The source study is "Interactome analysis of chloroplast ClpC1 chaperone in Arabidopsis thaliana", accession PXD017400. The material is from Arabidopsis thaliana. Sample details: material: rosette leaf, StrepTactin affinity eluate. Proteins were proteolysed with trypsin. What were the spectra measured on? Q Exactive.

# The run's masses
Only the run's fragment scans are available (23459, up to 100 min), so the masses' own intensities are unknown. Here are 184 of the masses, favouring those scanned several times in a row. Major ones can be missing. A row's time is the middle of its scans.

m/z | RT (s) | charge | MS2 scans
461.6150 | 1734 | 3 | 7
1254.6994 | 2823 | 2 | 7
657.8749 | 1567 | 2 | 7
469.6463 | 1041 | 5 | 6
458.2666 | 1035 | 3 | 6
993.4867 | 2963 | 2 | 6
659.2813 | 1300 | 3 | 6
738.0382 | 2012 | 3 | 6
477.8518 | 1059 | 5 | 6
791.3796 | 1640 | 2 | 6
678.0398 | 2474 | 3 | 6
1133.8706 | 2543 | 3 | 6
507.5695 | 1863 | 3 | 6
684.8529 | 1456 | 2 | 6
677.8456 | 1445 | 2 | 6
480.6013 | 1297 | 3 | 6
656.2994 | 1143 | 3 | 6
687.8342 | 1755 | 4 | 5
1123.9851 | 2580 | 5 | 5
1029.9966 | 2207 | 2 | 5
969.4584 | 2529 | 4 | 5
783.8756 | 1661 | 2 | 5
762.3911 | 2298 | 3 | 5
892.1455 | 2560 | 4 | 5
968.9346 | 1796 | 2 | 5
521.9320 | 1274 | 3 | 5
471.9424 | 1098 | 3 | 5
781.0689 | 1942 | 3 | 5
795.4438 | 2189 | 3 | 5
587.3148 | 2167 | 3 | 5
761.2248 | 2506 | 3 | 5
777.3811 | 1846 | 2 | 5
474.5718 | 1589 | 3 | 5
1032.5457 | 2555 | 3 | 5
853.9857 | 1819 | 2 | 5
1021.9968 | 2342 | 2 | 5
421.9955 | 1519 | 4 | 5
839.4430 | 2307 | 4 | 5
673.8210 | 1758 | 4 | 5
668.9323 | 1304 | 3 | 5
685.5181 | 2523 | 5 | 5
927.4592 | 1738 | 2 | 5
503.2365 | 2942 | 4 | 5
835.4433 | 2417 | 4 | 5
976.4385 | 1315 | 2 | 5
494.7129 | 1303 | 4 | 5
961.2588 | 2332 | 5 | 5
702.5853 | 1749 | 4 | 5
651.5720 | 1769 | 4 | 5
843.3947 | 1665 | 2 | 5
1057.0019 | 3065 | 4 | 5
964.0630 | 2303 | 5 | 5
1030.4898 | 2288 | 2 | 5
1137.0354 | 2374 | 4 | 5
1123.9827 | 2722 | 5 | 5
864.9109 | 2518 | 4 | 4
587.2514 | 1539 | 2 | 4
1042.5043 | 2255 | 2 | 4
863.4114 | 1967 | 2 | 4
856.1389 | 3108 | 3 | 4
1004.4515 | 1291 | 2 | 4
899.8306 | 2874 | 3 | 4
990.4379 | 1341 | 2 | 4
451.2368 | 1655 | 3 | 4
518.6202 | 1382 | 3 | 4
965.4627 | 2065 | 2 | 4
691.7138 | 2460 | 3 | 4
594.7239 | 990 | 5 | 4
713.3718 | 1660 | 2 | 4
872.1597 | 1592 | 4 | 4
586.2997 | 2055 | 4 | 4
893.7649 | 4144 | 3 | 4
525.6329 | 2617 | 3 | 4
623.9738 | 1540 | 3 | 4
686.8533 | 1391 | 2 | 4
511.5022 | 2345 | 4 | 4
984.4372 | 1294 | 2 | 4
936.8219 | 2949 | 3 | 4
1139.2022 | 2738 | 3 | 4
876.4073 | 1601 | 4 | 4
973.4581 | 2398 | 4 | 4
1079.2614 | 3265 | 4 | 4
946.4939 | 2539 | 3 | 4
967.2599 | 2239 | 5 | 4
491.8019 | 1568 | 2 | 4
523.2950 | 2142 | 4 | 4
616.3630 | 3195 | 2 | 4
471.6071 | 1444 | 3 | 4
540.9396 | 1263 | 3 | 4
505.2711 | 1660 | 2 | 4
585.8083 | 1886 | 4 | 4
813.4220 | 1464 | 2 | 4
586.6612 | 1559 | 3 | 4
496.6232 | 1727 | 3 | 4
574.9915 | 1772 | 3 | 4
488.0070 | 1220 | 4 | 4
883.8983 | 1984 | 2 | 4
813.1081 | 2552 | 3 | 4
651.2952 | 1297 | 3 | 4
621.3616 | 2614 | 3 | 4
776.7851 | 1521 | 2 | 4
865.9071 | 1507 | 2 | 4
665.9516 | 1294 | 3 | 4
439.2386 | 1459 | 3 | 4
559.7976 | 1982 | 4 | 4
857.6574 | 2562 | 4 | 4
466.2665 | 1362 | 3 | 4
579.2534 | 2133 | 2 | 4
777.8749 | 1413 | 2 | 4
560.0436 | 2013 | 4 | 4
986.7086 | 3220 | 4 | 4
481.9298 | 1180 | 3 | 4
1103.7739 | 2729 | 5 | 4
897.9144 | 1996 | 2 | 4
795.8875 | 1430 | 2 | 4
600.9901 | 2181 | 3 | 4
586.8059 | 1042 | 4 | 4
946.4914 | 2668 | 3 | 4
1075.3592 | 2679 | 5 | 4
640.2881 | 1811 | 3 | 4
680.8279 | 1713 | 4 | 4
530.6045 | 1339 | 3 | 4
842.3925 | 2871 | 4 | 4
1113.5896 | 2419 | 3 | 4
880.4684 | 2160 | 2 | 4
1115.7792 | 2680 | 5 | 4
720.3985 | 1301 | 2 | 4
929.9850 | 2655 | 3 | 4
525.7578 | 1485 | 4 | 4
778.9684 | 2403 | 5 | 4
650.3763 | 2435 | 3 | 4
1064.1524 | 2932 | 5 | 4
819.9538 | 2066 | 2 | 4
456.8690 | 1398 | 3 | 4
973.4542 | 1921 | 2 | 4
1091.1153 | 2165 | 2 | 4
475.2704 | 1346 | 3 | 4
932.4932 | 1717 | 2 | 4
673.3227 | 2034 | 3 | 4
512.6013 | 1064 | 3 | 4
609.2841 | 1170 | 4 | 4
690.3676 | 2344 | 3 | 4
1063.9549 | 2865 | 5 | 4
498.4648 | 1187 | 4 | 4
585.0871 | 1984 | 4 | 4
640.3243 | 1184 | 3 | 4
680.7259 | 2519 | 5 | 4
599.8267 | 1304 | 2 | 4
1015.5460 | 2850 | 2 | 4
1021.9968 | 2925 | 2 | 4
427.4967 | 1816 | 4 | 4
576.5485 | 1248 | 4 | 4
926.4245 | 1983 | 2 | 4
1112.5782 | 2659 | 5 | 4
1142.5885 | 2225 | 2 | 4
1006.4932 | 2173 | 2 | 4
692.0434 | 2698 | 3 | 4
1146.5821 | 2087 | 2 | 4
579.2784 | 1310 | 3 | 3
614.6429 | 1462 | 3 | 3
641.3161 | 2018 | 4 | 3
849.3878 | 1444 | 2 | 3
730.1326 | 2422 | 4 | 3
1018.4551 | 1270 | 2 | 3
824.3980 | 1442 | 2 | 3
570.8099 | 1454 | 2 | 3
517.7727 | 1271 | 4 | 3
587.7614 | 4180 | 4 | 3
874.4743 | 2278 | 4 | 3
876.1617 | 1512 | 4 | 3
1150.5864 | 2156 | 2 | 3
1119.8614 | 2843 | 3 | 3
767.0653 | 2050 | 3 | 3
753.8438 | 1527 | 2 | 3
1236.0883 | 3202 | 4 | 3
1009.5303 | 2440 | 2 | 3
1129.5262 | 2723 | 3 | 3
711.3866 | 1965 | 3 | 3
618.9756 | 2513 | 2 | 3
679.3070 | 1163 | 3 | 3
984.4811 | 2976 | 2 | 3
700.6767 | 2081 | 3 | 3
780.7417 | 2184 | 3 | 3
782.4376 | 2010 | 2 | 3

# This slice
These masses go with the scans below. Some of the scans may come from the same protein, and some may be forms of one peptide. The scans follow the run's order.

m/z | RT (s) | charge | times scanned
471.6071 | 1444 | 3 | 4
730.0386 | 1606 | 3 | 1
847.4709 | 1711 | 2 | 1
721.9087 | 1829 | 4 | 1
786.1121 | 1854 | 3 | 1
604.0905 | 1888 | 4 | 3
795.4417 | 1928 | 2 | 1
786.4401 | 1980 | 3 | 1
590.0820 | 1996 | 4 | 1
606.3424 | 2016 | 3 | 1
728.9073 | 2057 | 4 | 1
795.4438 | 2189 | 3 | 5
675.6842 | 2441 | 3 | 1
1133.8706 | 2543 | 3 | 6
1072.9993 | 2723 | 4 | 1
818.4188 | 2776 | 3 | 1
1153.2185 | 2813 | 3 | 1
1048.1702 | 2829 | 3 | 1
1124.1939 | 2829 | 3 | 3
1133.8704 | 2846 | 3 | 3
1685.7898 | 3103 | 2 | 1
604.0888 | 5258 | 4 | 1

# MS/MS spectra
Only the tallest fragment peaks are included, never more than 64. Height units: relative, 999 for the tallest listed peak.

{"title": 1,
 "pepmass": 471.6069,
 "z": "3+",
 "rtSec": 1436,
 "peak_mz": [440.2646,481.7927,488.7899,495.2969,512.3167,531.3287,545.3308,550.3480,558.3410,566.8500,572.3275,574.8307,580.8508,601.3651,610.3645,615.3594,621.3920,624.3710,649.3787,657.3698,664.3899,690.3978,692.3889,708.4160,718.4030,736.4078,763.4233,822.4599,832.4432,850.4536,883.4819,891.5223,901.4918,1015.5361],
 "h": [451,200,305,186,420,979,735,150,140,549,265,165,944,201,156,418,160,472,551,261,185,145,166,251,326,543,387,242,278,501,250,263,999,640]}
Explained peaks: b8^2 at 440.2646, b9^2 at 488.7899, b5-NH3 at 495.2969, b5 at 512.3167, b10^2 at 545.3308, y10^2 at 572.3275, b11^2 at 580.8508, b12-H2O^2 at 615.3594, b12^2 at 624.3710, PNRPIA internal at 649.3787, y12^2 at 657.3698, y6 at 690.3978, y8-H2O at 883.4819, y8 at 901.4918, y9 at 1015.5361
Rank 1: VGLKNPNRPIASF (99%)

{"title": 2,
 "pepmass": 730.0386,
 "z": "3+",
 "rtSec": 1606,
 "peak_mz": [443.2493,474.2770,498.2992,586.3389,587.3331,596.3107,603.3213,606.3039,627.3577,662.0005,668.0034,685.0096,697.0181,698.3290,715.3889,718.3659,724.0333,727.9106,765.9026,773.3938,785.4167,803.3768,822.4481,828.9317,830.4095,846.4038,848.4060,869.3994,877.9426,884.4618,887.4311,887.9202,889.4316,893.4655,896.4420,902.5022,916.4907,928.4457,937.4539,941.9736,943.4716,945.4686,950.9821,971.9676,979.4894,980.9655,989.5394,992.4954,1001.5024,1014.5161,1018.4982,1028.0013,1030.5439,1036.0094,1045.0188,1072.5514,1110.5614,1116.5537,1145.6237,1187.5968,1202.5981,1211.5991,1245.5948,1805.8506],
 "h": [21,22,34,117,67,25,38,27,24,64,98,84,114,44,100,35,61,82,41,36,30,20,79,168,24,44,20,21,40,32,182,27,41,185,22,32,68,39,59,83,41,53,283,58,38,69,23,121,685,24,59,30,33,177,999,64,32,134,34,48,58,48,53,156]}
Explained peaks: y4 at 498.2992, y5 at 627.3577, y16^3 at 668.0034, y17^3 at 697.0181, precursor-H2O^3 at 724.0333, y11^2 at 727.9106, y12^2 at 785.4167, y13^2 at 828.9317, y14-H2O^2 at 884.4618, y7 at 887.4311, b15-NH3^2 at 887.9202, y14^2 at 893.4655, b15^2 at 896.4420, y15-H2O^2 at 941.9736, y15^2 at 950.9821, y16-H2O^2 at 992.4954, y16^2 at 1001.5024, y17-H2O^2 at 1036.0094, y17^2 at 1045.0188, y8 at 1072.5514, b10 at 1116.5537
Rank 1: VSTDESDRLLK[Carbamidomethyl]MEETLHK (75%); else something unlisted (25%)

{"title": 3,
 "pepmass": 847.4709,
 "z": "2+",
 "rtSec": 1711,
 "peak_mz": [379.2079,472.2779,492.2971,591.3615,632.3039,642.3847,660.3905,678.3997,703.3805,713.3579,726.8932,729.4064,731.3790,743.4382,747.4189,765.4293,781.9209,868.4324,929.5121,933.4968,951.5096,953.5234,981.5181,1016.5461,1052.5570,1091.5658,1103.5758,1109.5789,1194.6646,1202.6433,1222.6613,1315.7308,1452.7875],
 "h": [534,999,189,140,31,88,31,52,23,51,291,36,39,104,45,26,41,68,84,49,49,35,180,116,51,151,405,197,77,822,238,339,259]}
Explained peaks: b3 at 379.2079, y4 at 472.2779, b4 at 492.2971, b5 at 591.3615, y6 at 642.3847, b6-H2O at 660.3905, b6 at 678.3997, y13^2 at 726.8932, y7 at 743.4382, b7-H2O at 747.4189, b7 at 765.4293, y14-H2O^2 at 781.9209, y8 at 929.5121, b8-H2O at 933.4968, b8 at 951.5096, y9 at 1016.5461, b9 at 1052.5570, b10-H2O at 1091.5658, y10 at 1103.5758, b10 at 1109.5789, a11 at 1194.6646, y11 at 1202.6433, b11 at 1222.6613, y12 at 1315.7308, y13 at 1452.7875
Rank 1: IQHIVSSWTGIPVEK (99%)

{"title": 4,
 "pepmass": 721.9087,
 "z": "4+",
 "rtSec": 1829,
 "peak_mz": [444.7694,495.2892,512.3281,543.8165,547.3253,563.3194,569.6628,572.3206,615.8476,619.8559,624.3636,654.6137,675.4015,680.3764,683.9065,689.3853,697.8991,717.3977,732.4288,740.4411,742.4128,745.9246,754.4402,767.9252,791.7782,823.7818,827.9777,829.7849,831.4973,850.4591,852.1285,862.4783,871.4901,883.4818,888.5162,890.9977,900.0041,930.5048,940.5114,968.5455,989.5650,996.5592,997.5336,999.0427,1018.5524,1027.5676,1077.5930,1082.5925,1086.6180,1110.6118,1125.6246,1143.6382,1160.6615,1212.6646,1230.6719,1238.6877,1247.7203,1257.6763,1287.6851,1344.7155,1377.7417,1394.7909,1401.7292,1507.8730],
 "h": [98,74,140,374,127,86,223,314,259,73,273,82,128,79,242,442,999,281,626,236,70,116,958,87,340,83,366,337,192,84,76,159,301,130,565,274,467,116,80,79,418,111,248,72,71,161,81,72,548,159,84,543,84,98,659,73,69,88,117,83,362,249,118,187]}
Explained peaks: y9^2 at 444.7694, y10^2 at 495.2892, b5 at 512.3281, y11^2 at 543.8165, y12-H2O^2 at 563.3194, y12^2 at 572.3206, y13^2 at 615.8476, b12^2 at 624.3636, y25^4 at 654.6137, y6 at 675.4015, y14-H2O^2 at 680.3764, y14^2 at 689.3853, b13^2 at 697.8991, precursor-H2O^4 at 717.3977, y7 at 732.4288, y15^2 at 745.9246, b14^2 at 754.4402, y23^3 at 791.7782, b15^2 at 827.9777, y24^3 at 829.7849, y8 at 831.4973, b25^3 at 852.1285, b8-NH3 at 862.4783, b16^2 at 871.4901, y9 at 888.5162, b17-H2O^2 at 890.9977, b17^2 at 900.0041, y10 at 989.5650, b19^2 at 999.0427, b20-H2O^2 at 1018.5524, b20^2 at 1027.5676, y11 at 1086.6180, y12-H2O at 1125.6246, y12 at 1143.6382, b23-H2O^2 at 1160.6615, y13-H2O at 1212.6646, y13 at 1230.6719, b12 at 1247.7203, y14 at 1377.7417, b13 at 1394.7909, b14 at 1507.8730
Rank 1: VGLKNPNRPIASFIFSGPTGVGKSELAK (99%)

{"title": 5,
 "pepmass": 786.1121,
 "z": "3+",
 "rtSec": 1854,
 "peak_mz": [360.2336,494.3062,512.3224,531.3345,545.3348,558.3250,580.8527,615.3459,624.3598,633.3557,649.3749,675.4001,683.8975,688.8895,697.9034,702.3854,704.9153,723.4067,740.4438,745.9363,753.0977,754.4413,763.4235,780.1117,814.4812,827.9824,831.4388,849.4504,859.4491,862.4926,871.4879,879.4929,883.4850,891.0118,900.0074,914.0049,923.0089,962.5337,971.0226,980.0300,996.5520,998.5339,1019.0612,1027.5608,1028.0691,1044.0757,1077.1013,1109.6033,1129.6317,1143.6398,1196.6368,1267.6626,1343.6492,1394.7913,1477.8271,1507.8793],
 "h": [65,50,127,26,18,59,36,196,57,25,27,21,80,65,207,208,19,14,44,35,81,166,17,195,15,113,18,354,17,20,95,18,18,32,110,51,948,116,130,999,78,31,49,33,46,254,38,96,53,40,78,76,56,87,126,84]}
Relative to scan 4, this peptide measures about 528.29 Da lighter. The peaks in common include that scan's b13, b13^2, b14, b14^2, b15^2, b16^2, b17^2 and b20^2. Shifted by that mass: that scan's y11 to 558.3250 (y6 here), y12 to 615.3459 (y7 here), y13 to 702.3854 (y8 here), y14 to 849.4504 (y9 here).
Explained peaks: b5-H2O at 494.3062, b5 at 512.3224, b10^2 at 545.3348, y6 at 558.3250, b11^2 at 580.8527, y7 at 615.3459, b12^2 at 624.3598, b13-H2O^2 at 688.8895, b13^2 at 697.9034, y8 at 702.3854, b7 at 723.4067, b14-NH3^2 at 745.9363, b14^2 at 754.4413, precursor-H2O^3 at 780.1117, b15^2 at 827.9824, y9-H2O at 831.4388, y9 at 849.4504, b8-NH3 at 862.4926, b16^2 at 871.4879, b17-H2O^2 at 891.0118, b17^2 at 900.0074, y18-H2O^2 at 914.0049, y18^2 at 923.0089, y10 at 962.5337, y19-H2O^2 at 971.0226, y19^2 at 980.0300, b20-NH3^2 at 1019.0612, b20^2 at 1027.5608, b20^2 isotope at 1028.0691, y20^2 at 1044.0757, b21^2 at 1077.1013, y11 at 1109.6033, y12 at 1196.6368, y13 at 1267.6626, b13 at 1394.7913, y15 at 1477.8271, b14 at 1507.8793
Rank 1: VGLKNPNRPIASFIFSGPTGVGK (99%)

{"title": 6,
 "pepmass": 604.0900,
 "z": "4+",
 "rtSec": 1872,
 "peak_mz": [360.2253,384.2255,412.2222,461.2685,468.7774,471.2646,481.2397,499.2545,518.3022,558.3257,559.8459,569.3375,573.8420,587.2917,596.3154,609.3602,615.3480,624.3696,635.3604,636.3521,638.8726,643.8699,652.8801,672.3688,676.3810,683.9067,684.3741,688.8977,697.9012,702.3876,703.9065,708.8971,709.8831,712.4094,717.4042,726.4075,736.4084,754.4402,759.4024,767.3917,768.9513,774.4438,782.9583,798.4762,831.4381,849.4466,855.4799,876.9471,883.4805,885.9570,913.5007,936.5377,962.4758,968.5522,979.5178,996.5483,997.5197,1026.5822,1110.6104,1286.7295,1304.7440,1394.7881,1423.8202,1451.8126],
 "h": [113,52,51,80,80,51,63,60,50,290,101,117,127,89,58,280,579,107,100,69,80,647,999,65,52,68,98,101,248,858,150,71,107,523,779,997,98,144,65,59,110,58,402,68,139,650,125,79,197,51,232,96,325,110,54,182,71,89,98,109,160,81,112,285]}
Against scan 5, the neutral mass is about 57.02 Da heavier. Shared peaks include scan 5's y6, y7 and y9. Shifted by that mass, divided by the ion's charge: that scan's b5 to 569.3375, b10^2 to 573.8420, b11^2 to 609.3602, b12^2 to 652.8801, b13 to 1451.8126.
Explained peaks: y4 at 360.2253, PTGVG internal at 412.2222, y5 at 461.2685, b8^2 at 468.7774, y6 at 558.3257, b5 at 569.3375, b10^2 at 573.8420, b11^2 at 609.3602, y7 at 615.3480, b12-H2O^2 at 643.8699, b12^2 at 652.8801, y8-H2O at 684.3741, b13-H2O^2 at 717.4042, b13^2 at 726.4075, b14-NH3^2 at 774.4438, b14^2 at 782.9583, y9-H2O at 831.4381, y9 at 849.4466, b8 at 936.5377, b12-H2O at 1286.7295, b12 at 1304.7440, a13 at 1423.8202, b13 at 1451.8126
Rank 1: VGLK[Carbamidomethyl]NPNRPIASFIFSGPTGVGK (55%); else [Carbamidomethyl]-VGLKNPNRPIASFIFSGPTGVGK (15%); else something unlisted (30%)

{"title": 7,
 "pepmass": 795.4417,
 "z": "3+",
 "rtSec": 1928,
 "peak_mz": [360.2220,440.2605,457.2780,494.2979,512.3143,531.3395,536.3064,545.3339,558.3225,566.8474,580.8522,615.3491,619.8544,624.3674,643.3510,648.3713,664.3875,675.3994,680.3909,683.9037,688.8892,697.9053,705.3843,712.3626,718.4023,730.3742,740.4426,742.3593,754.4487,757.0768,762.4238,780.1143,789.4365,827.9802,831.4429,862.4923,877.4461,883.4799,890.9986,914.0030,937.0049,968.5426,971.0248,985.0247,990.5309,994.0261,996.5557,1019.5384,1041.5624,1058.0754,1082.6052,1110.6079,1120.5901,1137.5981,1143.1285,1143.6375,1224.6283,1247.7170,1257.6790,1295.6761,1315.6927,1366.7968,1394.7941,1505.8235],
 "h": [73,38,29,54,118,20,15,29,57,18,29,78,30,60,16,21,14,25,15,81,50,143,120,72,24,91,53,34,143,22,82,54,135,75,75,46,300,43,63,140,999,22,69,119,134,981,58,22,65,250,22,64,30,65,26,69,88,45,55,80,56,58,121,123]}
Compared with scan 5, the neutral mass is about 27.99 Da heavier. Shared peaks include that scan's b11^2, b12^2, b13, b13^2, b14^2, b15^2, y6 and y7. Moved by the same mass, divided by the ion's charge: that scan's b17^2 to 914.0030, b20^2 to 1041.5624, y8 to 730.3742, y9 to 877.4461, y10 to 990.5309.
Explained peaks: y4 at 360.2220, b8^2 at 440.2605, b5 at 512.3143, b10^2 at 545.3339, y6 at 558.3225, b11^2 at 580.8522, y7 at 615.3491, b12^2 at 624.3674, b13-H2O^2 at 688.8892, b13^2 at 697.9053, y8-H2O at 712.3626, y8 at 730.3742, b14^2 at 754.4487, y22^3 at 762.4238, precursor-H2O^3 at 789.4365, b15^2 at 827.9802, b8-NH3 at 862.4923, y9 at 877.4461, b17^2 at 914.0030, y18^2 at 937.0049, y19-H2O^2 at 985.0247, y10 at 990.5309, y19^2 at 994.0261, b20^2 at 1041.5624, y20^2 at 1058.0754, b22-H2O^2 at 1110.6079, y11 at 1137.5981, y22^2 at 1143.1285, y22^2 isotope at 1143.6375, y12 at 1224.6283, b12 at 1247.7170, y13 at 1295.6761, a13 at 1366.7968, b13 at 1394.7941, y15 at 1505.8235
Rank 1: VGLKNPNRPIASFIFS[Formyl]GPTGVGK (90%)

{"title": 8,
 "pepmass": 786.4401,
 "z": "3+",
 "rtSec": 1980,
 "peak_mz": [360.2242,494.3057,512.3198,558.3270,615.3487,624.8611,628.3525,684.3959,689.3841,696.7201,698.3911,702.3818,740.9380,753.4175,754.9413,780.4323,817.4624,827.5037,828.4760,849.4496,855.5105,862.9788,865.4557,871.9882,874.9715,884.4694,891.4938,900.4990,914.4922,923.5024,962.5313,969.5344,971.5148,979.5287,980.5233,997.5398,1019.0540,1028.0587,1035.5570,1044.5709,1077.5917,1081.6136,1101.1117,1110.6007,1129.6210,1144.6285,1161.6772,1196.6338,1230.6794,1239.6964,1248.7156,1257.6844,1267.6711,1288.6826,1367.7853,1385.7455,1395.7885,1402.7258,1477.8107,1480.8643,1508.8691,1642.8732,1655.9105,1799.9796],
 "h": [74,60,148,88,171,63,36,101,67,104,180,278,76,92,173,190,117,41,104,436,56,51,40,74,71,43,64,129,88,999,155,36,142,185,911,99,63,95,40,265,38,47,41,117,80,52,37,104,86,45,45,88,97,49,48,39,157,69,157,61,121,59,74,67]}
Compared with scan 5, this peptide measures about 0.98 Da heavier. Shared peaks include scan 5's y6, y7, y8, y9, y10, y12, y13 and y15. Shifted by that mass, divided by the ion's charge: that scan's b12^2 to 624.8611, b13 to 1395.7885, b13^2 to 698.3911, b14 to 1508.8691, b14^2 to 754.9413.
Explained peaks: y4 at 360.2242, b5-H2O at 494.3057, b5 at 512.3198, y6 at 558.3270, y7 at 615.3487, b12^2 at 624.8611, b13-H2O^2 at 689.3841, y20^3 at 696.7201, b13^2 at 698.3911, y8 at 702.3818, y22^3 at 753.4175, b14^2 at 754.9413, precursor-H2O^3 at 780.4323, y16^2 at 817.4624, b15^2 at 828.4760, y9 at 849.4496, b16-H2O^2 at 862.9788, b16^2 at 871.9882, y17^2 at 874.9715, b17-H2O^2 at 891.4938, b17^2 at 900.4990, y18-H2O^2 at 914.4922, y18^2 at 923.5024, y10 at 962.5313, y19-H2O^2 at 971.5148, y19^2 at 980.5233, b20-H2O^2 at 1019.0540, b20^2 at 1028.0587, y20-H2O^2 at 1035.5570, y20^2 at 1044.5709, b21^2 at 1077.5917, y21^2 at 1101.1117, y22^2 at 1129.6210, b11 at 1161.6772, y12 at 1196.6338, b12 at 1248.7156, y13 at 1267.6711, a13 at 1367.7853, b13 at 1395.7885, y15 at 1477.8107, a14 at 1480.8643, b14 at 1508.8691, b17 at 1799.9796
Rank 1: VGLKNPN[Deamidated]RPIASFIFSGPTGVGK (98%)

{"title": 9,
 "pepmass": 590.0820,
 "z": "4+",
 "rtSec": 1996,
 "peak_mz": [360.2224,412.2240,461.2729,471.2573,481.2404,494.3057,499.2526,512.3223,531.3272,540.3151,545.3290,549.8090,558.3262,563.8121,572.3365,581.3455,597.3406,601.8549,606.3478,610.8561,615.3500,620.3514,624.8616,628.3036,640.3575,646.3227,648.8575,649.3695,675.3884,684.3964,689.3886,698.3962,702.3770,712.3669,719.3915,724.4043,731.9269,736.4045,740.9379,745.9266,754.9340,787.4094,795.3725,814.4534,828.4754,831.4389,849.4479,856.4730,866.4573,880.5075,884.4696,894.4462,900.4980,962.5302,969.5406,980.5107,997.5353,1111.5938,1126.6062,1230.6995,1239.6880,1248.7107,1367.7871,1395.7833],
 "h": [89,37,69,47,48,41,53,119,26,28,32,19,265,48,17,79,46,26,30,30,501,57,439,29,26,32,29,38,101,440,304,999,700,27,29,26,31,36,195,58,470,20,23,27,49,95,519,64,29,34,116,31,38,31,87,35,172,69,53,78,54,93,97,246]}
The same neutral mass as scan 8, at another charge and at about the same time. Shared peaks include scan 8's b17^2, y4, y6, y7, y8, y9, y10 and y19^2.
Explained peaks: y4 at 360.2224, PTGVG internal at 412.2240, y5 at 461.2729, b5-H2O at 494.3057, b5 at 512.3223, y6-H2O at 540.3151, y6 at 558.3262, b11-H2O^2 at 572.3365, b11^2 at 581.3455, y7-H2O at 597.3406, y7 at 615.3500, b12^2 at 624.8616, b13-H2O^2 at 689.3886, b13^2 at 698.3962, y8 at 702.3770, b7 at 724.4043, b14-H2O^2 at 745.9266, b14^2 at 754.9340, b15^2 at 828.4754, y9-H2O at 831.4389, y9 at 849.4479, y17-NH3^2 at 866.4573, b8 at 880.5075, b17^2 at 900.4980, y10 at 962.5302, y19^2 at 980.5107, b12-H2O at 1230.6995, b12 at 1248.7107, a13 at 1367.7871, b13 at 1395.7833
Rank 1: VGLKNPN[Deamidated]RPIASFIFSGPTGVGK (95%)

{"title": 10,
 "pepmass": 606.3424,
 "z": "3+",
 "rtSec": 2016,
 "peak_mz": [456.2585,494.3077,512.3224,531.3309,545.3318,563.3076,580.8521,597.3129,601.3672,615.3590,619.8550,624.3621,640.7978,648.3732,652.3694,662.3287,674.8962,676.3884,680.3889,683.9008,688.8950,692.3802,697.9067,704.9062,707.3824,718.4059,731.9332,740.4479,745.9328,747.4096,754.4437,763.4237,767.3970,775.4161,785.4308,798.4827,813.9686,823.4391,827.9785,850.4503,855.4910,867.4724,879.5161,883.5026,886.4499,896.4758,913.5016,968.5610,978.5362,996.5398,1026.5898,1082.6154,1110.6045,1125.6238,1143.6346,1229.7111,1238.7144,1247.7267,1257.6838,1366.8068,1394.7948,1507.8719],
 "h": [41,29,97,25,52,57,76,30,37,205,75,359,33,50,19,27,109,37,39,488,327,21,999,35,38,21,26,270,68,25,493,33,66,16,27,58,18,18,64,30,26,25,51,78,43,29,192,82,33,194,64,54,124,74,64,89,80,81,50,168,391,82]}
Compared with scan 1, the neutral mass is about 404.21 Da heavier. Shared peaks include scan 1's b5, b10^2, b11^2 and b12^2.
Explained peaks: b5-H2O at 494.3077, b5 at 512.3224, b10^2 at 545.3318, b11^2 at 580.8521, b12-H2O^2 at 615.3590, b12^2 at 624.3621, b13-H2O^2 at 688.8950, b13^2 at 697.9067, b14-NH3^2 at 745.9328, b14^2 at 754.4437, y8-H2O at 823.4391, b15^2 at 827.9785, b8 at 879.5161, b12-H2O at 1229.7111, b12 at 1247.7267, a13 at 1366.8068, b13 at 1394.7948, b14 at 1507.8719
Rank 1: VGLKNPNRPIASFIFSG (99%)

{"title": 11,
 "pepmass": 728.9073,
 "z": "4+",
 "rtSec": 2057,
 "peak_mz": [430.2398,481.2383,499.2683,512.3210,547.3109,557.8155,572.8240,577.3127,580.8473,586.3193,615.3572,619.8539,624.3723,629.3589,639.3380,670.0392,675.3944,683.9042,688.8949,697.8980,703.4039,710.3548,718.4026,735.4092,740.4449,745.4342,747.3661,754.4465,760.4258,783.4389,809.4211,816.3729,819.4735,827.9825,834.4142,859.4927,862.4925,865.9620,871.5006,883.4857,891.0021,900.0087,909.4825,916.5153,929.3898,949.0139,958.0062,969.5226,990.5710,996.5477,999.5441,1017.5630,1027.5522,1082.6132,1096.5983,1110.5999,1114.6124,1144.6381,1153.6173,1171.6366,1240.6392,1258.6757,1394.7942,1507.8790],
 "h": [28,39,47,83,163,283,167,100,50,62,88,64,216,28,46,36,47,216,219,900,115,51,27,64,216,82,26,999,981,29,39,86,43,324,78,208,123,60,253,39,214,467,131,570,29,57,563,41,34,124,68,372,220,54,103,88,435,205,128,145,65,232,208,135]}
Relative to scan 4, the neutral mass is about 27.99 Da heavier. Recurring here: scan 4's b13, b13^2, b14, b14^2, b15^2, b16^2, b17^2 and b20^2. Shifted by that mass: scan 4's y6 to 703.4039, y7 to 760.4258, y8 to 859.4927, y9 to 916.5153, y10 to 1017.5630.
Explained peaks: b5 at 512.3210, y5 at 547.3109, y11^2 at 557.8155, y12-H2O^2 at 577.3127, b11^2 at 580.8473, y12^2 at 586.3193, b12-H2O^2 at 615.3572, b12^2 at 624.3723, b13-H2O^2 at 688.8949, b13^2 at 697.8980, y6 at 703.4039, b21^3 at 718.4026, b14-H2O^2 at 745.4342, b14^2 at 754.4465, y7 at 760.4258, b15-NH3^2 at 819.4735, b15^2 at 827.9825, y8 at 859.4927, b8-NH3 at 862.4925, b16^2 at 871.5006, b17-H2O^2 at 891.0021, b17^2 at 900.0087, y9 at 916.5153, y10-H2O at 999.5441, y10 at 1017.5630, b20^2 at 1027.5522, y11-H2O at 1096.5983, y11 at 1114.6124, y12-H2O at 1153.6173, y12 at 1171.6366, y13-H2O at 1240.6392, y13 at 1258.6757, b13 at 1394.7942, b14 at 1507.8790
Rank 1: VGLKNPNRPIASFIFSGPTGVGK[Formyl]SELAK (90%)

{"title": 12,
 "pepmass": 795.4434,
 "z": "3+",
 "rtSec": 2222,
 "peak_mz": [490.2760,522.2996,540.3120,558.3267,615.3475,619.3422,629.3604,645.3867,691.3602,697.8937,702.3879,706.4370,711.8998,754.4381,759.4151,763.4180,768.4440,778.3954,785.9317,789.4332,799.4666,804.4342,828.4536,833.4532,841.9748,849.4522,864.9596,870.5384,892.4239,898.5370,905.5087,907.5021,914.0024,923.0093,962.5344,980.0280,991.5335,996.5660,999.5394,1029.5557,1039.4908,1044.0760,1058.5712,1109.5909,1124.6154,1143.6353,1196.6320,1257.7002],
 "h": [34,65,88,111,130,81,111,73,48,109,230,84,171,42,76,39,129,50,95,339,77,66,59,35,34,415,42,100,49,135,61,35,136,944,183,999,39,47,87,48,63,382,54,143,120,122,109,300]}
Same precursor as scan 7, but 5 min later. A modification may sit on another residue here, which would move the fragments between the two sites. The peaks in common include scan 7's b17^2, y6 and y7.
Explained peaks: b5-H2O at 522.2996, b5 at 540.3120, y6 at 558.3267, y7 at 615.3475, b12-H2O^2 at 629.3604, y8 at 702.3879, b13^2 at 711.8998, b14^2 at 768.4440, precursor-H2O^3 at 789.4332, b15-NH3^2 at 833.4532, b15^2 at 841.9748, y9 at 849.4522, b8 at 907.5021, b17^2 at 914.0024, y18^2 at 923.0093, y10 at 962.5344, y19^2 at 980.0280, y20^2 at 1044.0760, y11 at 1109.5909, y12 at 1196.6320, b12-H2O at 1257.7002
Rank 1: [Formyl]-VGLKNPNRPIASFIFSGPTGVGK (70%); else something unlisted (30%)

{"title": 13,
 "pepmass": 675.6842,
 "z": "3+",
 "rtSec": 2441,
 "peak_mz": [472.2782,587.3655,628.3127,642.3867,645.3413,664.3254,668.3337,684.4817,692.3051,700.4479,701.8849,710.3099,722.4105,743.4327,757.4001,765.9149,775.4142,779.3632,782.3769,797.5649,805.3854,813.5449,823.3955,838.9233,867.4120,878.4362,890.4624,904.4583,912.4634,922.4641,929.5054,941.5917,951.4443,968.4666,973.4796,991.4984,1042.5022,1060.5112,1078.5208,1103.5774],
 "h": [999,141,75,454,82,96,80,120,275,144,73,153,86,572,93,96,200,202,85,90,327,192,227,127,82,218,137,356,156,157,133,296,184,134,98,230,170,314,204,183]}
Compared with scan 3, the neutral mass is about 331.10 Da heavier. Shared peaks include that scan's y4, y6, y7, y8 and y10. Moved by the same mass: that scan's b3 to 710.3099 (b6 here), b4 to 823.3955 (b7 here), b5 to 922.4641 (b8 here).
Explained peaks: y4 at 472.2782, y6 at 642.3867, b6-H2O at 692.3051, b6 at 710.3099, y7 at 743.4327, b7-H2O at 805.3854, b7 at 823.3955, b8-H2O at 904.4583, b8 at 922.4641, y8 at 929.5054, b10-H2O at 1078.5208, y10 at 1103.5774
Rank 1: ESDIQHIVSSWTGIPVEK (90%)

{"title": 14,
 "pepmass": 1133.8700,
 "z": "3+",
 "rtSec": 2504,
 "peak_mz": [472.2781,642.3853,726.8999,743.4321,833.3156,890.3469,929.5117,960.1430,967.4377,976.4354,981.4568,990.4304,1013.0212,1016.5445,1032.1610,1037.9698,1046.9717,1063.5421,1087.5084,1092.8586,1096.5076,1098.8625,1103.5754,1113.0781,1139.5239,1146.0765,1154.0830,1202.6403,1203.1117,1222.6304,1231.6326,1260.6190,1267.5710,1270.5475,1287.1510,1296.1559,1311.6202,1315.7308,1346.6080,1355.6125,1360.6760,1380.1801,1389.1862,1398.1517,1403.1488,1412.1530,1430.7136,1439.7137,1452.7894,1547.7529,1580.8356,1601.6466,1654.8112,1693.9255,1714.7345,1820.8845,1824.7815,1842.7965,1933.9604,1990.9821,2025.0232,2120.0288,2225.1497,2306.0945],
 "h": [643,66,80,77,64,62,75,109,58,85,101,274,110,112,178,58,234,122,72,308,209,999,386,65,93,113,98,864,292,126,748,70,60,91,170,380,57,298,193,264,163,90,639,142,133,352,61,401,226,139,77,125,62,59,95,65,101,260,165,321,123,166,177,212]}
Explained peaks: y4 at 472.2781, y6 at 642.3853, y13^2 at 726.8999, y7 at 743.4321, b8 at 833.3156, b9 at 890.3469, y8 at 929.5117, y18^2 at 1013.0212, y9 at 1016.5445, y19^2 at 1063.5421, y10 at 1103.5754, y20^2 at 1113.0781, y11 at 1202.6403, y12 at 1315.7308, y13 at 1452.7894, y28-H2O^2 at 1547.7529, y14 at 1580.8356, y15 at 1693.9255, y18 at 2025.0232, y20 at 2225.1497
Rank 1: AESETGEEGPM[Carbamidomethyl]VTESDIQHIVSSWTGIPVEK (25%); else AESE[Carbamidomethyl]TGEEGPMVTESDIQHIVSSWTGIPVEK (10%); else [Carbamidomethyl]-AESETGEEGPMVTESDIQHIVSSWTGIPVEK (10%); else AESETGE[Carbamidomethyl]EGPMVTESDIQHIVSSWTGIPVEK (10%); else something unlisted (45%)

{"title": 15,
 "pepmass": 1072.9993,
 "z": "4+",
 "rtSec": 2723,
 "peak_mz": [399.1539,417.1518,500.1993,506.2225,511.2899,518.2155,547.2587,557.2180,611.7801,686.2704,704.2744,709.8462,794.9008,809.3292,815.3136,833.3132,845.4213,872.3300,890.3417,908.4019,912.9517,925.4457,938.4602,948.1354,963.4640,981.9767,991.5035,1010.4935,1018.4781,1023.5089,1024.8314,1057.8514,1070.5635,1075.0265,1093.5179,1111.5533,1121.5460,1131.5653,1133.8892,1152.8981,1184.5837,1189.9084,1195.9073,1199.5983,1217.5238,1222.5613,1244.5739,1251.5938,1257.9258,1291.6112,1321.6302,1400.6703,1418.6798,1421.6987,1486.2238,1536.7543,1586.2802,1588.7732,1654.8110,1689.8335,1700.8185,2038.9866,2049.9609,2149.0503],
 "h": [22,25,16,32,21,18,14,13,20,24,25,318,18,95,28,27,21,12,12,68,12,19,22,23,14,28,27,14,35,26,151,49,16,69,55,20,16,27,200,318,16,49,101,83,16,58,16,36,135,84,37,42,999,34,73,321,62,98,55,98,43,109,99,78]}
Explained peaks: b4-H2O at 399.1539, b5-H2O at 500.1993, y4 at 506.2225, PVEK[Carbamidomethyl] internal at 511.2899, b5 at 518.2155, y9^2 at 547.2587, b6-H2O at 557.2180, y10^2 at 611.7801, b7-H2O at 686.2704, b7 at 704.2744, y12^2 at 709.8462, y14^2 at 794.9008, y7 at 809.3292, b8-H2O at 815.3136, b8 at 833.3132, y15^2 at 845.4213, b9-H2O at 872.3300, b9 at 890.3417, y8 at 908.4019, y16^2 at 938.4602, y25^3 at 948.1354, y17^2 at 981.9767, y27^3 at 1024.8314, y28^3 at 1057.8514, y19^2 at 1075.0265, y9 at 1093.5179, y20^2 at 1131.5653, y30^3 at 1133.8892, y31^3 at 1152.8981, b33^3 at 1189.9084, y32^3 at 1195.9073, y10 at 1222.5613, y34^3 at 1257.9258, y35^3 at 1291.6112, y11 at 1321.6302, y12-H2O at 1400.6703, y12 at 1418.6798, y25^2 at 1421.6987, y26^2 at 1486.2238, y27^2 at 1536.7543, y28^2 at 1586.2802, y14 at 1588.7732, y15 at 1689.8335, y18 at 2049.9609, y19 at 2149.0503
Rank 1: AESETGEEGPMVTESDIQHIVSSWTGIPVEK[Carbamidomethyl]VSTDESDR (90%)

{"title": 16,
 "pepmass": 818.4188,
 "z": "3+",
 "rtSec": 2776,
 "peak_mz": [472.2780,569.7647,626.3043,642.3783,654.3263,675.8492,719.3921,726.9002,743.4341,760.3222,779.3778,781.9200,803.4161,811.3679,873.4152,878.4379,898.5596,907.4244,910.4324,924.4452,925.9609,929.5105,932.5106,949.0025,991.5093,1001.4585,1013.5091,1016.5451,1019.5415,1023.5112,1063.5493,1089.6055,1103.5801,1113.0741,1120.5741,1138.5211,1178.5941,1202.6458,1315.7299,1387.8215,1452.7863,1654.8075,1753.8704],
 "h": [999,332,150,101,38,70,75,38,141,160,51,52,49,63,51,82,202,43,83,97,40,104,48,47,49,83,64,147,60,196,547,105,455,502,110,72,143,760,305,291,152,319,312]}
Relative to scan 13, this peptide measures about 428.20 Da heavier. Shared peaks include scan 13's y4, y6, y7, y8 and y10. Moved by the same mass: that scan's b6 to 1138.5211 (b10 here).
Explained peaks: y4 at 472.2780, b10^2 at 569.7647, b11^2 at 626.3043, y6 at 642.3783, b12^2 at 675.8492, y13^2 at 726.9002, y7 at 743.4341, b7 at 760.3222, y14-H2O^2 at 781.9200, b8 at 873.4152, y8 at 929.5105, b9 at 1001.4585, y9 at 1016.5451, y19^2 at 1063.5493, y10 at 1103.5801, y20^2 at 1113.0741, b10 at 1138.5211, y21^2 at 1178.5941, y11 at 1202.6458, y12 at 1315.7299, y13 at 1452.7863
Rank 1: PMVTESDIQHIVSSWTGIPVEK (99%)

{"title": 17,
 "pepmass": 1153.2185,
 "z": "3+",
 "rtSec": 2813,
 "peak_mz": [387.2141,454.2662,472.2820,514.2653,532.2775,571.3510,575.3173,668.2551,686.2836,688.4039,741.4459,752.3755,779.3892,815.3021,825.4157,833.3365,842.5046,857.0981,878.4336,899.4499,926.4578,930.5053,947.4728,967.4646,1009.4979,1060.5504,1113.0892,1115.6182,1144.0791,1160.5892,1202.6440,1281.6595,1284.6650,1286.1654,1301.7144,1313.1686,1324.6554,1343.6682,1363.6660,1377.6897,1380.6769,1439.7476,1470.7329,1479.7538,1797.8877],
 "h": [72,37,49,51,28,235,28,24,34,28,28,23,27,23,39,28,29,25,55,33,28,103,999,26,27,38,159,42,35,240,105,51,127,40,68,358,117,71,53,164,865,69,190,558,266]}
Explained peaks: PVEK internal at 454.2662, y5 at 571.3510, y7 at 741.4459, b8-H2O at 815.3021, b8 at 833.3365, y8 at 842.5046, y20^2 at 1113.0892, y10 at 1115.6182, y11 at 1202.6440, y23^2 at 1284.6650, y12 at 1301.7144, y24^2 at 1313.1686, y25^2 at 1377.6897, y27^2 at 1470.7329
Rank 1: AESETGEEGPM[Oxidation]VTESDIQHIVSSWTGIPVEKV (90%)

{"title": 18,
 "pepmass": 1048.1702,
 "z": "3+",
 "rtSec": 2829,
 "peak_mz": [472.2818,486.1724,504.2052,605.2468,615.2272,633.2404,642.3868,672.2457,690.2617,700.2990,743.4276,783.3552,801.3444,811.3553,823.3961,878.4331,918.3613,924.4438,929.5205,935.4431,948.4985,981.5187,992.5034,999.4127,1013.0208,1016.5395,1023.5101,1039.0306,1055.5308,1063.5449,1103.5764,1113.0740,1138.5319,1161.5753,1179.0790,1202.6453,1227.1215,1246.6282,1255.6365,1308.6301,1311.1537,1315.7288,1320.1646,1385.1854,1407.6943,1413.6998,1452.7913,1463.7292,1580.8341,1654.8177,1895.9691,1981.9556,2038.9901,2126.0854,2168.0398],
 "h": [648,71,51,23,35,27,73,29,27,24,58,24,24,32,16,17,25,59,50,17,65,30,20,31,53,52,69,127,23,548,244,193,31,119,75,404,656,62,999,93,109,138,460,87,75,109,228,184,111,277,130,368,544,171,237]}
Against scan 16, the neutral mass is about 689.25 Da heavier. The peaks in common include scan 16's y8, y9, y10, y11, y12, y13, y19^2 and y20^2.
Explained peaks: y4 at 472.2818, a6 at 605.2468, b6-H2O at 615.2272, b6 at 633.2404, y6 at 642.3868, b7-H2O at 672.2457, b7 at 690.2617, y7 at 743.4276, b9 at 918.3613, y8 at 929.5205, y17^2 at 948.4985, b10-H2O at 999.4127, y18^2 at 1013.0208, y9 at 1016.5395, y19^2 at 1063.5449, y10 at 1103.5764, y20^2 at 1113.0740, y11 at 1202.6453, y22^2 at 1227.1215, y23-H2O^2 at 1246.6282, y23^2 at 1255.6365, y24-H2O^2 at 1311.1537, y12 at 1315.7288, y24^2 at 1320.1646, y13 at 1452.7913, y27^2 at 1463.7292, y14 at 1580.8341, y17 at 1895.9691, y19 at 2126.0854
Rank 1: SETGEEGPMVTESDIQHIVSSWTGIPVEK (99%)

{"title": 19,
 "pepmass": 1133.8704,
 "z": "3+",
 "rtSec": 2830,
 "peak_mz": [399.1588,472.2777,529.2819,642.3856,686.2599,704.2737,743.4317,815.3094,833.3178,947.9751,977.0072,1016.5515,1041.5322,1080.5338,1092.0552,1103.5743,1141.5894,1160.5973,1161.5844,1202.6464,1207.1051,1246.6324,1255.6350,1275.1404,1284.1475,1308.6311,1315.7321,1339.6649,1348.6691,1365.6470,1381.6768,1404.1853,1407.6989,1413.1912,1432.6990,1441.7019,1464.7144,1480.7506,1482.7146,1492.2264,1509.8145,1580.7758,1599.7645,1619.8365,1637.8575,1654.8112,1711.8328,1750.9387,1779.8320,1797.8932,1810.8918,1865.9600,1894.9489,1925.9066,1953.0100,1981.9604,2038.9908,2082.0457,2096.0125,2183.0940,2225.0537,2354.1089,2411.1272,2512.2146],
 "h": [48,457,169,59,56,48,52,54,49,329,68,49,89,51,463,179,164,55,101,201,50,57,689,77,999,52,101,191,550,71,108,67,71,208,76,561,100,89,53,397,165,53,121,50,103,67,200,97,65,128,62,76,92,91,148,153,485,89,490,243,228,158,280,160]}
Relative to scan 18, the neutral mass is about 257.10 Da heavier. The peaks in common include scan 18's y4, y6, y7, y9, y10, y11 and y12. Shifted by that mass, divided by the ion's charge: that scan's y18^2 to 1141.5894 (y20^2 here).
Explained peaks: y4 at 472.2777, y6 at 642.3856, b7-H2O at 686.2599, b7 at 704.2737, y7 at 743.4317, b8-H2O at 815.3094, b8 at 833.3178, y17^2 at 977.0072, y9 at 1016.5515, y18^2 at 1041.5322, y19^2 at 1092.0552, y10 at 1103.5743, y20^2 at 1141.5894, y11 at 1202.6464, y21^2 at 1207.1051, y22-H2O^2 at 1246.6324, y22^2 at 1255.6350, y23-H2O^2 at 1275.1404, y23^2 at 1284.1475, y12 at 1315.7321, y24-H2O^2 at 1339.6649, y24^2 at 1348.6691, y25-H2O^2 at 1404.1853, y25^2 at 1413.1912, y26-H2O^2 at 1432.6990, y26^2 at 1441.7019, y27^2 at 1492.2264, y13 at 1509.8145, y14 at 1637.8575, y15 at 1750.9387, y17 at 1953.0100, y18 at 2082.0457, y19 at 2183.0940
Rank 1: AESETGEEGPMVTESDIQH[Carbamidomethyl]IVSSWTGIPVEK (90%)

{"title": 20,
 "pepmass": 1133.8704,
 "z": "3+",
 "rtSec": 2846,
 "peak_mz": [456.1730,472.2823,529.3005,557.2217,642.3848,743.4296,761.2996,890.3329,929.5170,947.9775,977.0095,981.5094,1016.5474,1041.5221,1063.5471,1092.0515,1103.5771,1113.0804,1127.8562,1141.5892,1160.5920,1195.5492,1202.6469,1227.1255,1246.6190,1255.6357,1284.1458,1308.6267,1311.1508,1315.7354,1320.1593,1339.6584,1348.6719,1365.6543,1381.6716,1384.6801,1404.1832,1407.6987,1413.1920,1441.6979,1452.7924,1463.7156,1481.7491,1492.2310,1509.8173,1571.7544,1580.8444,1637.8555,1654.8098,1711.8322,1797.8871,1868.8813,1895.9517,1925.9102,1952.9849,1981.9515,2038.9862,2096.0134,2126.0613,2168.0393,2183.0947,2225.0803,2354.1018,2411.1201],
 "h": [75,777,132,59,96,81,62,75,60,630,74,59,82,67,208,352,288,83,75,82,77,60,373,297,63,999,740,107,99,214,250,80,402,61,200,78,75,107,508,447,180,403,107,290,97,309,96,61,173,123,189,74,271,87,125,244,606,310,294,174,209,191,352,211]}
Explained peaks: b4-H2O at 456.1730, y4 at 472.2823, b5-H2O at 557.2217, y6 at 642.3848, y7 at 743.4296, b7 at 761.2996, b8 at 890.3329, y8 at 929.5170, y9 at 1016.5474, y19^2 at 1063.5471, y10 at 1103.5771, y20^2 at 1113.0804, precursor-H2O^3 at 1127.8562, y11 at 1202.6469, y22^2 at 1227.1255, y23-H2O^2 at 1246.6190, y23^2 at 1255.6357, y24-H2O^2 at 1311.1508, y12 at 1315.7354, y24^2 at 1320.1593, y25^2 at 1384.6801, y26-H2O^2 at 1404.1832, y26^2 at 1413.1920, y13 at 1452.7924, y27^2 at 1463.7156, y29^2 at 1571.7544, y14 at 1580.8444
Rank 1: AE[Carbamidomethyl]SETGEEGPMVTESDIQHIVSSWTGIPVEK (45%); else [Carbamidomethyl]-AESETGEEGPMVTESDIQHIVSSWTGIPVEK (15%); else AESE[Carbamidomethyl]TGEEGPMVTESDIQHIVSSWTGIPVEK (5%); else AESETGEEGPMVTESD[Carbamidomethyl]IQHIVSSWTGIPVEK (5%); else something unlisted (30%)

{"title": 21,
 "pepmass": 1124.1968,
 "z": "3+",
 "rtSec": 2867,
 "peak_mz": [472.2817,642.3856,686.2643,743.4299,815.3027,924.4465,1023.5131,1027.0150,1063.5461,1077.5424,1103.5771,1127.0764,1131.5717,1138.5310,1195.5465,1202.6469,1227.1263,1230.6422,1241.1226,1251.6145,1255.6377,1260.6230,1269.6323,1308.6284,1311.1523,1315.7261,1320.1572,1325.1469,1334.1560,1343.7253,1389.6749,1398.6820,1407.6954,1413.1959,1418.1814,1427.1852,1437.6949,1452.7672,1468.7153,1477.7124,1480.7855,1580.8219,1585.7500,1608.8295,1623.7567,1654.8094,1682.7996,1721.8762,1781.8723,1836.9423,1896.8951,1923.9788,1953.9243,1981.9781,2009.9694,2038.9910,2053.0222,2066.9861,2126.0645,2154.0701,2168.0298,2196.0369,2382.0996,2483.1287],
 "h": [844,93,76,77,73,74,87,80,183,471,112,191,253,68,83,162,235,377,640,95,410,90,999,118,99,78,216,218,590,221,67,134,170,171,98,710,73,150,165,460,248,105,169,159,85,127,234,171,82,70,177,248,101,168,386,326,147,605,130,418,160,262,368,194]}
Explained peaks: y4 at 472.2817, y6 at 642.3856, b7-H2O at 686.2643, y7 at 743.4299, b8-H2O at 815.3027, y18^2 at 1027.0150, y19^2 at 1077.5424, y20^2 at 1127.0764, y10 at 1131.5717, y11 at 1230.6422, y22^2 at 1241.1226, y23-H2O^2 at 1260.6230, y23^2 at 1269.6323, y24-H2O^2 at 1325.1469, y24^2 at 1334.1560, y12 at 1343.7253, y25-H2O^2 at 1389.6749, y25^2 at 1398.6820, y26-H2O^2 at 1418.1814, y26^2 at 1427.1852, y27-H2O^2 at 1468.7153, y27^2 at 1477.7124, y13 at 1480.7855, y29^2 at 1585.7500, y14 at 1608.8295, y16 at 1836.9423, y17 at 1923.9788, y18 at 2053.0222, y19 at 2154.0701
Rank 1: AESETGEEGPMVTESDIQHIVSS[Formyl]WTGIPVEK (45%); else AESETGEEGPMVTESDIQHIVS[Formyl]SWTGIPVEK (45%); else something unlisted (10%)

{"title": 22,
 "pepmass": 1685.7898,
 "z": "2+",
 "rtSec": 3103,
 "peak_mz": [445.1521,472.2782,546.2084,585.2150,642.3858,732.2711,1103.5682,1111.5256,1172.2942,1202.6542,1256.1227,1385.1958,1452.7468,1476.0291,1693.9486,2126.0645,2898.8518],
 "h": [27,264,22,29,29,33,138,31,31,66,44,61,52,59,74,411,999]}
Explained peaks: b4 at 445.1521, y4 at 472.2782, b5 at 546.2084, b6-H2O at 585.2150, y6 at 642.3858, b7 at 732.2711, y10 at 1103.5682, y11 at 1202.6542, y15 at 1693.9486, y19 at 2126.0645
Rank 1: [Formyl]-AESETGEEGPMVTESDIQHIVSSWTGIPVEK (25%); else AES[Formyl]ETGEEGPMVTESDIQHIVSSWTGIPVEK (10%); else something unlisted (65%)

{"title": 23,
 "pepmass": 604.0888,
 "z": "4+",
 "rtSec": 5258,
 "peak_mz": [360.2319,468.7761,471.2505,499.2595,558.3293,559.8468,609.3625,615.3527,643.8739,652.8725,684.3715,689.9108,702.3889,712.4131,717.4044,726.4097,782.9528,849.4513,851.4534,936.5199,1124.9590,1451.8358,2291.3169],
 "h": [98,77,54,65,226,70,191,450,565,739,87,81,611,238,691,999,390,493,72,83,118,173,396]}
Explained peaks: y4 at 360.2319, b8^2 at 468.7761, y6 at 558.3293, b11^2 at 609.3625, y7 at 615.3527, b12-H2O^2 at 643.8739, b12^2 at 652.8725, y8-H2O at 684.3715, y8 at 702.3889, b13-H2O^2 at 717.4044, b13^2 at 726.4097, b14^2 at 782.9528, y9 at 849.4513, b8 at 936.5199, b13 at 1451.8358
Rank 1: VGLK[Carbamidomethyl]NPNRPIASFIFSGPTGVGK (25%); else [Carbamidomethyl]-VGLKNPNRPIASFIFSGPTGVGK (5%); else something unlisted (70%)

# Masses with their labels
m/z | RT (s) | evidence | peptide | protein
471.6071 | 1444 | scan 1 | VGLKNPNRPIASF | CLPC1 (or a close relative)
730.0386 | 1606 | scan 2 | VSTDESDRLLK[Carbamidomethyl]MEETLHK (uncertain) | CLPC1, if the peptide is right
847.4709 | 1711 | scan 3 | IQHIVSSWTGIPVEK | CLPC1
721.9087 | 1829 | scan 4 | VGLKNPNRPIASFIFSGPTGVGKSELAK | CLPC1 (or a close relative)
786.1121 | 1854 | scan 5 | VGLKNPNRPIASFIFSGPTGVGK | CLPC1 (or a close relative)
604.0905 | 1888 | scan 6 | VGLK[Carbamidomethyl]NPNRPIASFIFSGPTGVGK (uncertain) | CLPC1 (or a close relative), if the peptide is right
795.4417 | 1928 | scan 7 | VGLKNPNRPIASFIFS[Formyl]GPTGVGK | CLPC1 (or a close relative)
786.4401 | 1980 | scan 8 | VGLKNPN[Deamidated]RPIASFIFSGPTGVGK | CLPC1 (or a close relative)
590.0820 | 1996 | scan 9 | VGLKNPN[Deamidated]RPIASFIFSGPTGVGK | CLPC1 (or a close relative)
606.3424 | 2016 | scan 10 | VGLKNPNRPIASFIFSG | CLPC1 (or a close relative)
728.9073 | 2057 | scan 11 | VGLKNPNRPIASFIFSGPTGVGK[Formyl]SELAK | CLPC1 (or a close relative)
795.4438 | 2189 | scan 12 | [Formyl]-VGLKNPNRPIASFIFSGPTGVGK (uncertain) | CLPC1 (or a close relative), if the peptide is right
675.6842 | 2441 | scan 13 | ESDIQHIVSSWTGIPVEK | CLPC1
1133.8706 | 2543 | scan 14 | AESETGEEGPM[Carbamidomethyl]VTESDIQHIVSSWTGIPVEK (only a guess) | CLPC1, if the peptide is right
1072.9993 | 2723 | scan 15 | AESETGEEGPMVTESDIQHIVSSWTGIPVEK[Carbamidomethyl]VSTDESDR | CLPC1
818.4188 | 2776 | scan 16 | PMVTESDIQHIVSSWTGIPVEK | CLPC1
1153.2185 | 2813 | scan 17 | AESETGEEGPM[Oxidation]VTESDIQHIVSSWTGIPVEKV | CLPC1
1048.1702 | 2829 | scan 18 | SETGEEGPMVTESDIQHIVSSWTGIPVEK | CLPC1
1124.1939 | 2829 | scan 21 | AESETGEEGPMVTESDIQHIVSS[Formyl]WTGIPVEK (site uncertain) | CLPC1
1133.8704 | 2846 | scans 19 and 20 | AESETGEEGPMVTESDIQH[Carbamidomethyl]IVSSWTGIPVEK | CLPC1
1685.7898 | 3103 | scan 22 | [Formyl]-AESETGEEGPMVTESDIQHIVSSWTGIPVEK (only a guess) | CLPC1, if the peptide is right
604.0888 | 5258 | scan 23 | VGLK[Carbamidomethyl]NPNRPIASFIFSGPTGVGK (only a guess) | CLPC1 (or a close relative), if the peptide is right

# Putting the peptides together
- Scans 1, 3, 4, 5, 7, 8, 9, 10, 11, 13, 15, 16, 17, 18, 19 and 21: 11 peptides of Chaperone protein ClpC1, chloroplastic (CLPC1, Q9FI56). These scans cover residues 560-598 and 629-656 of its 929 residues. 4 of the peptides could also come from a close relative. Scans 2, 6, 12, 14, 20, 22 and 23 may belong here too.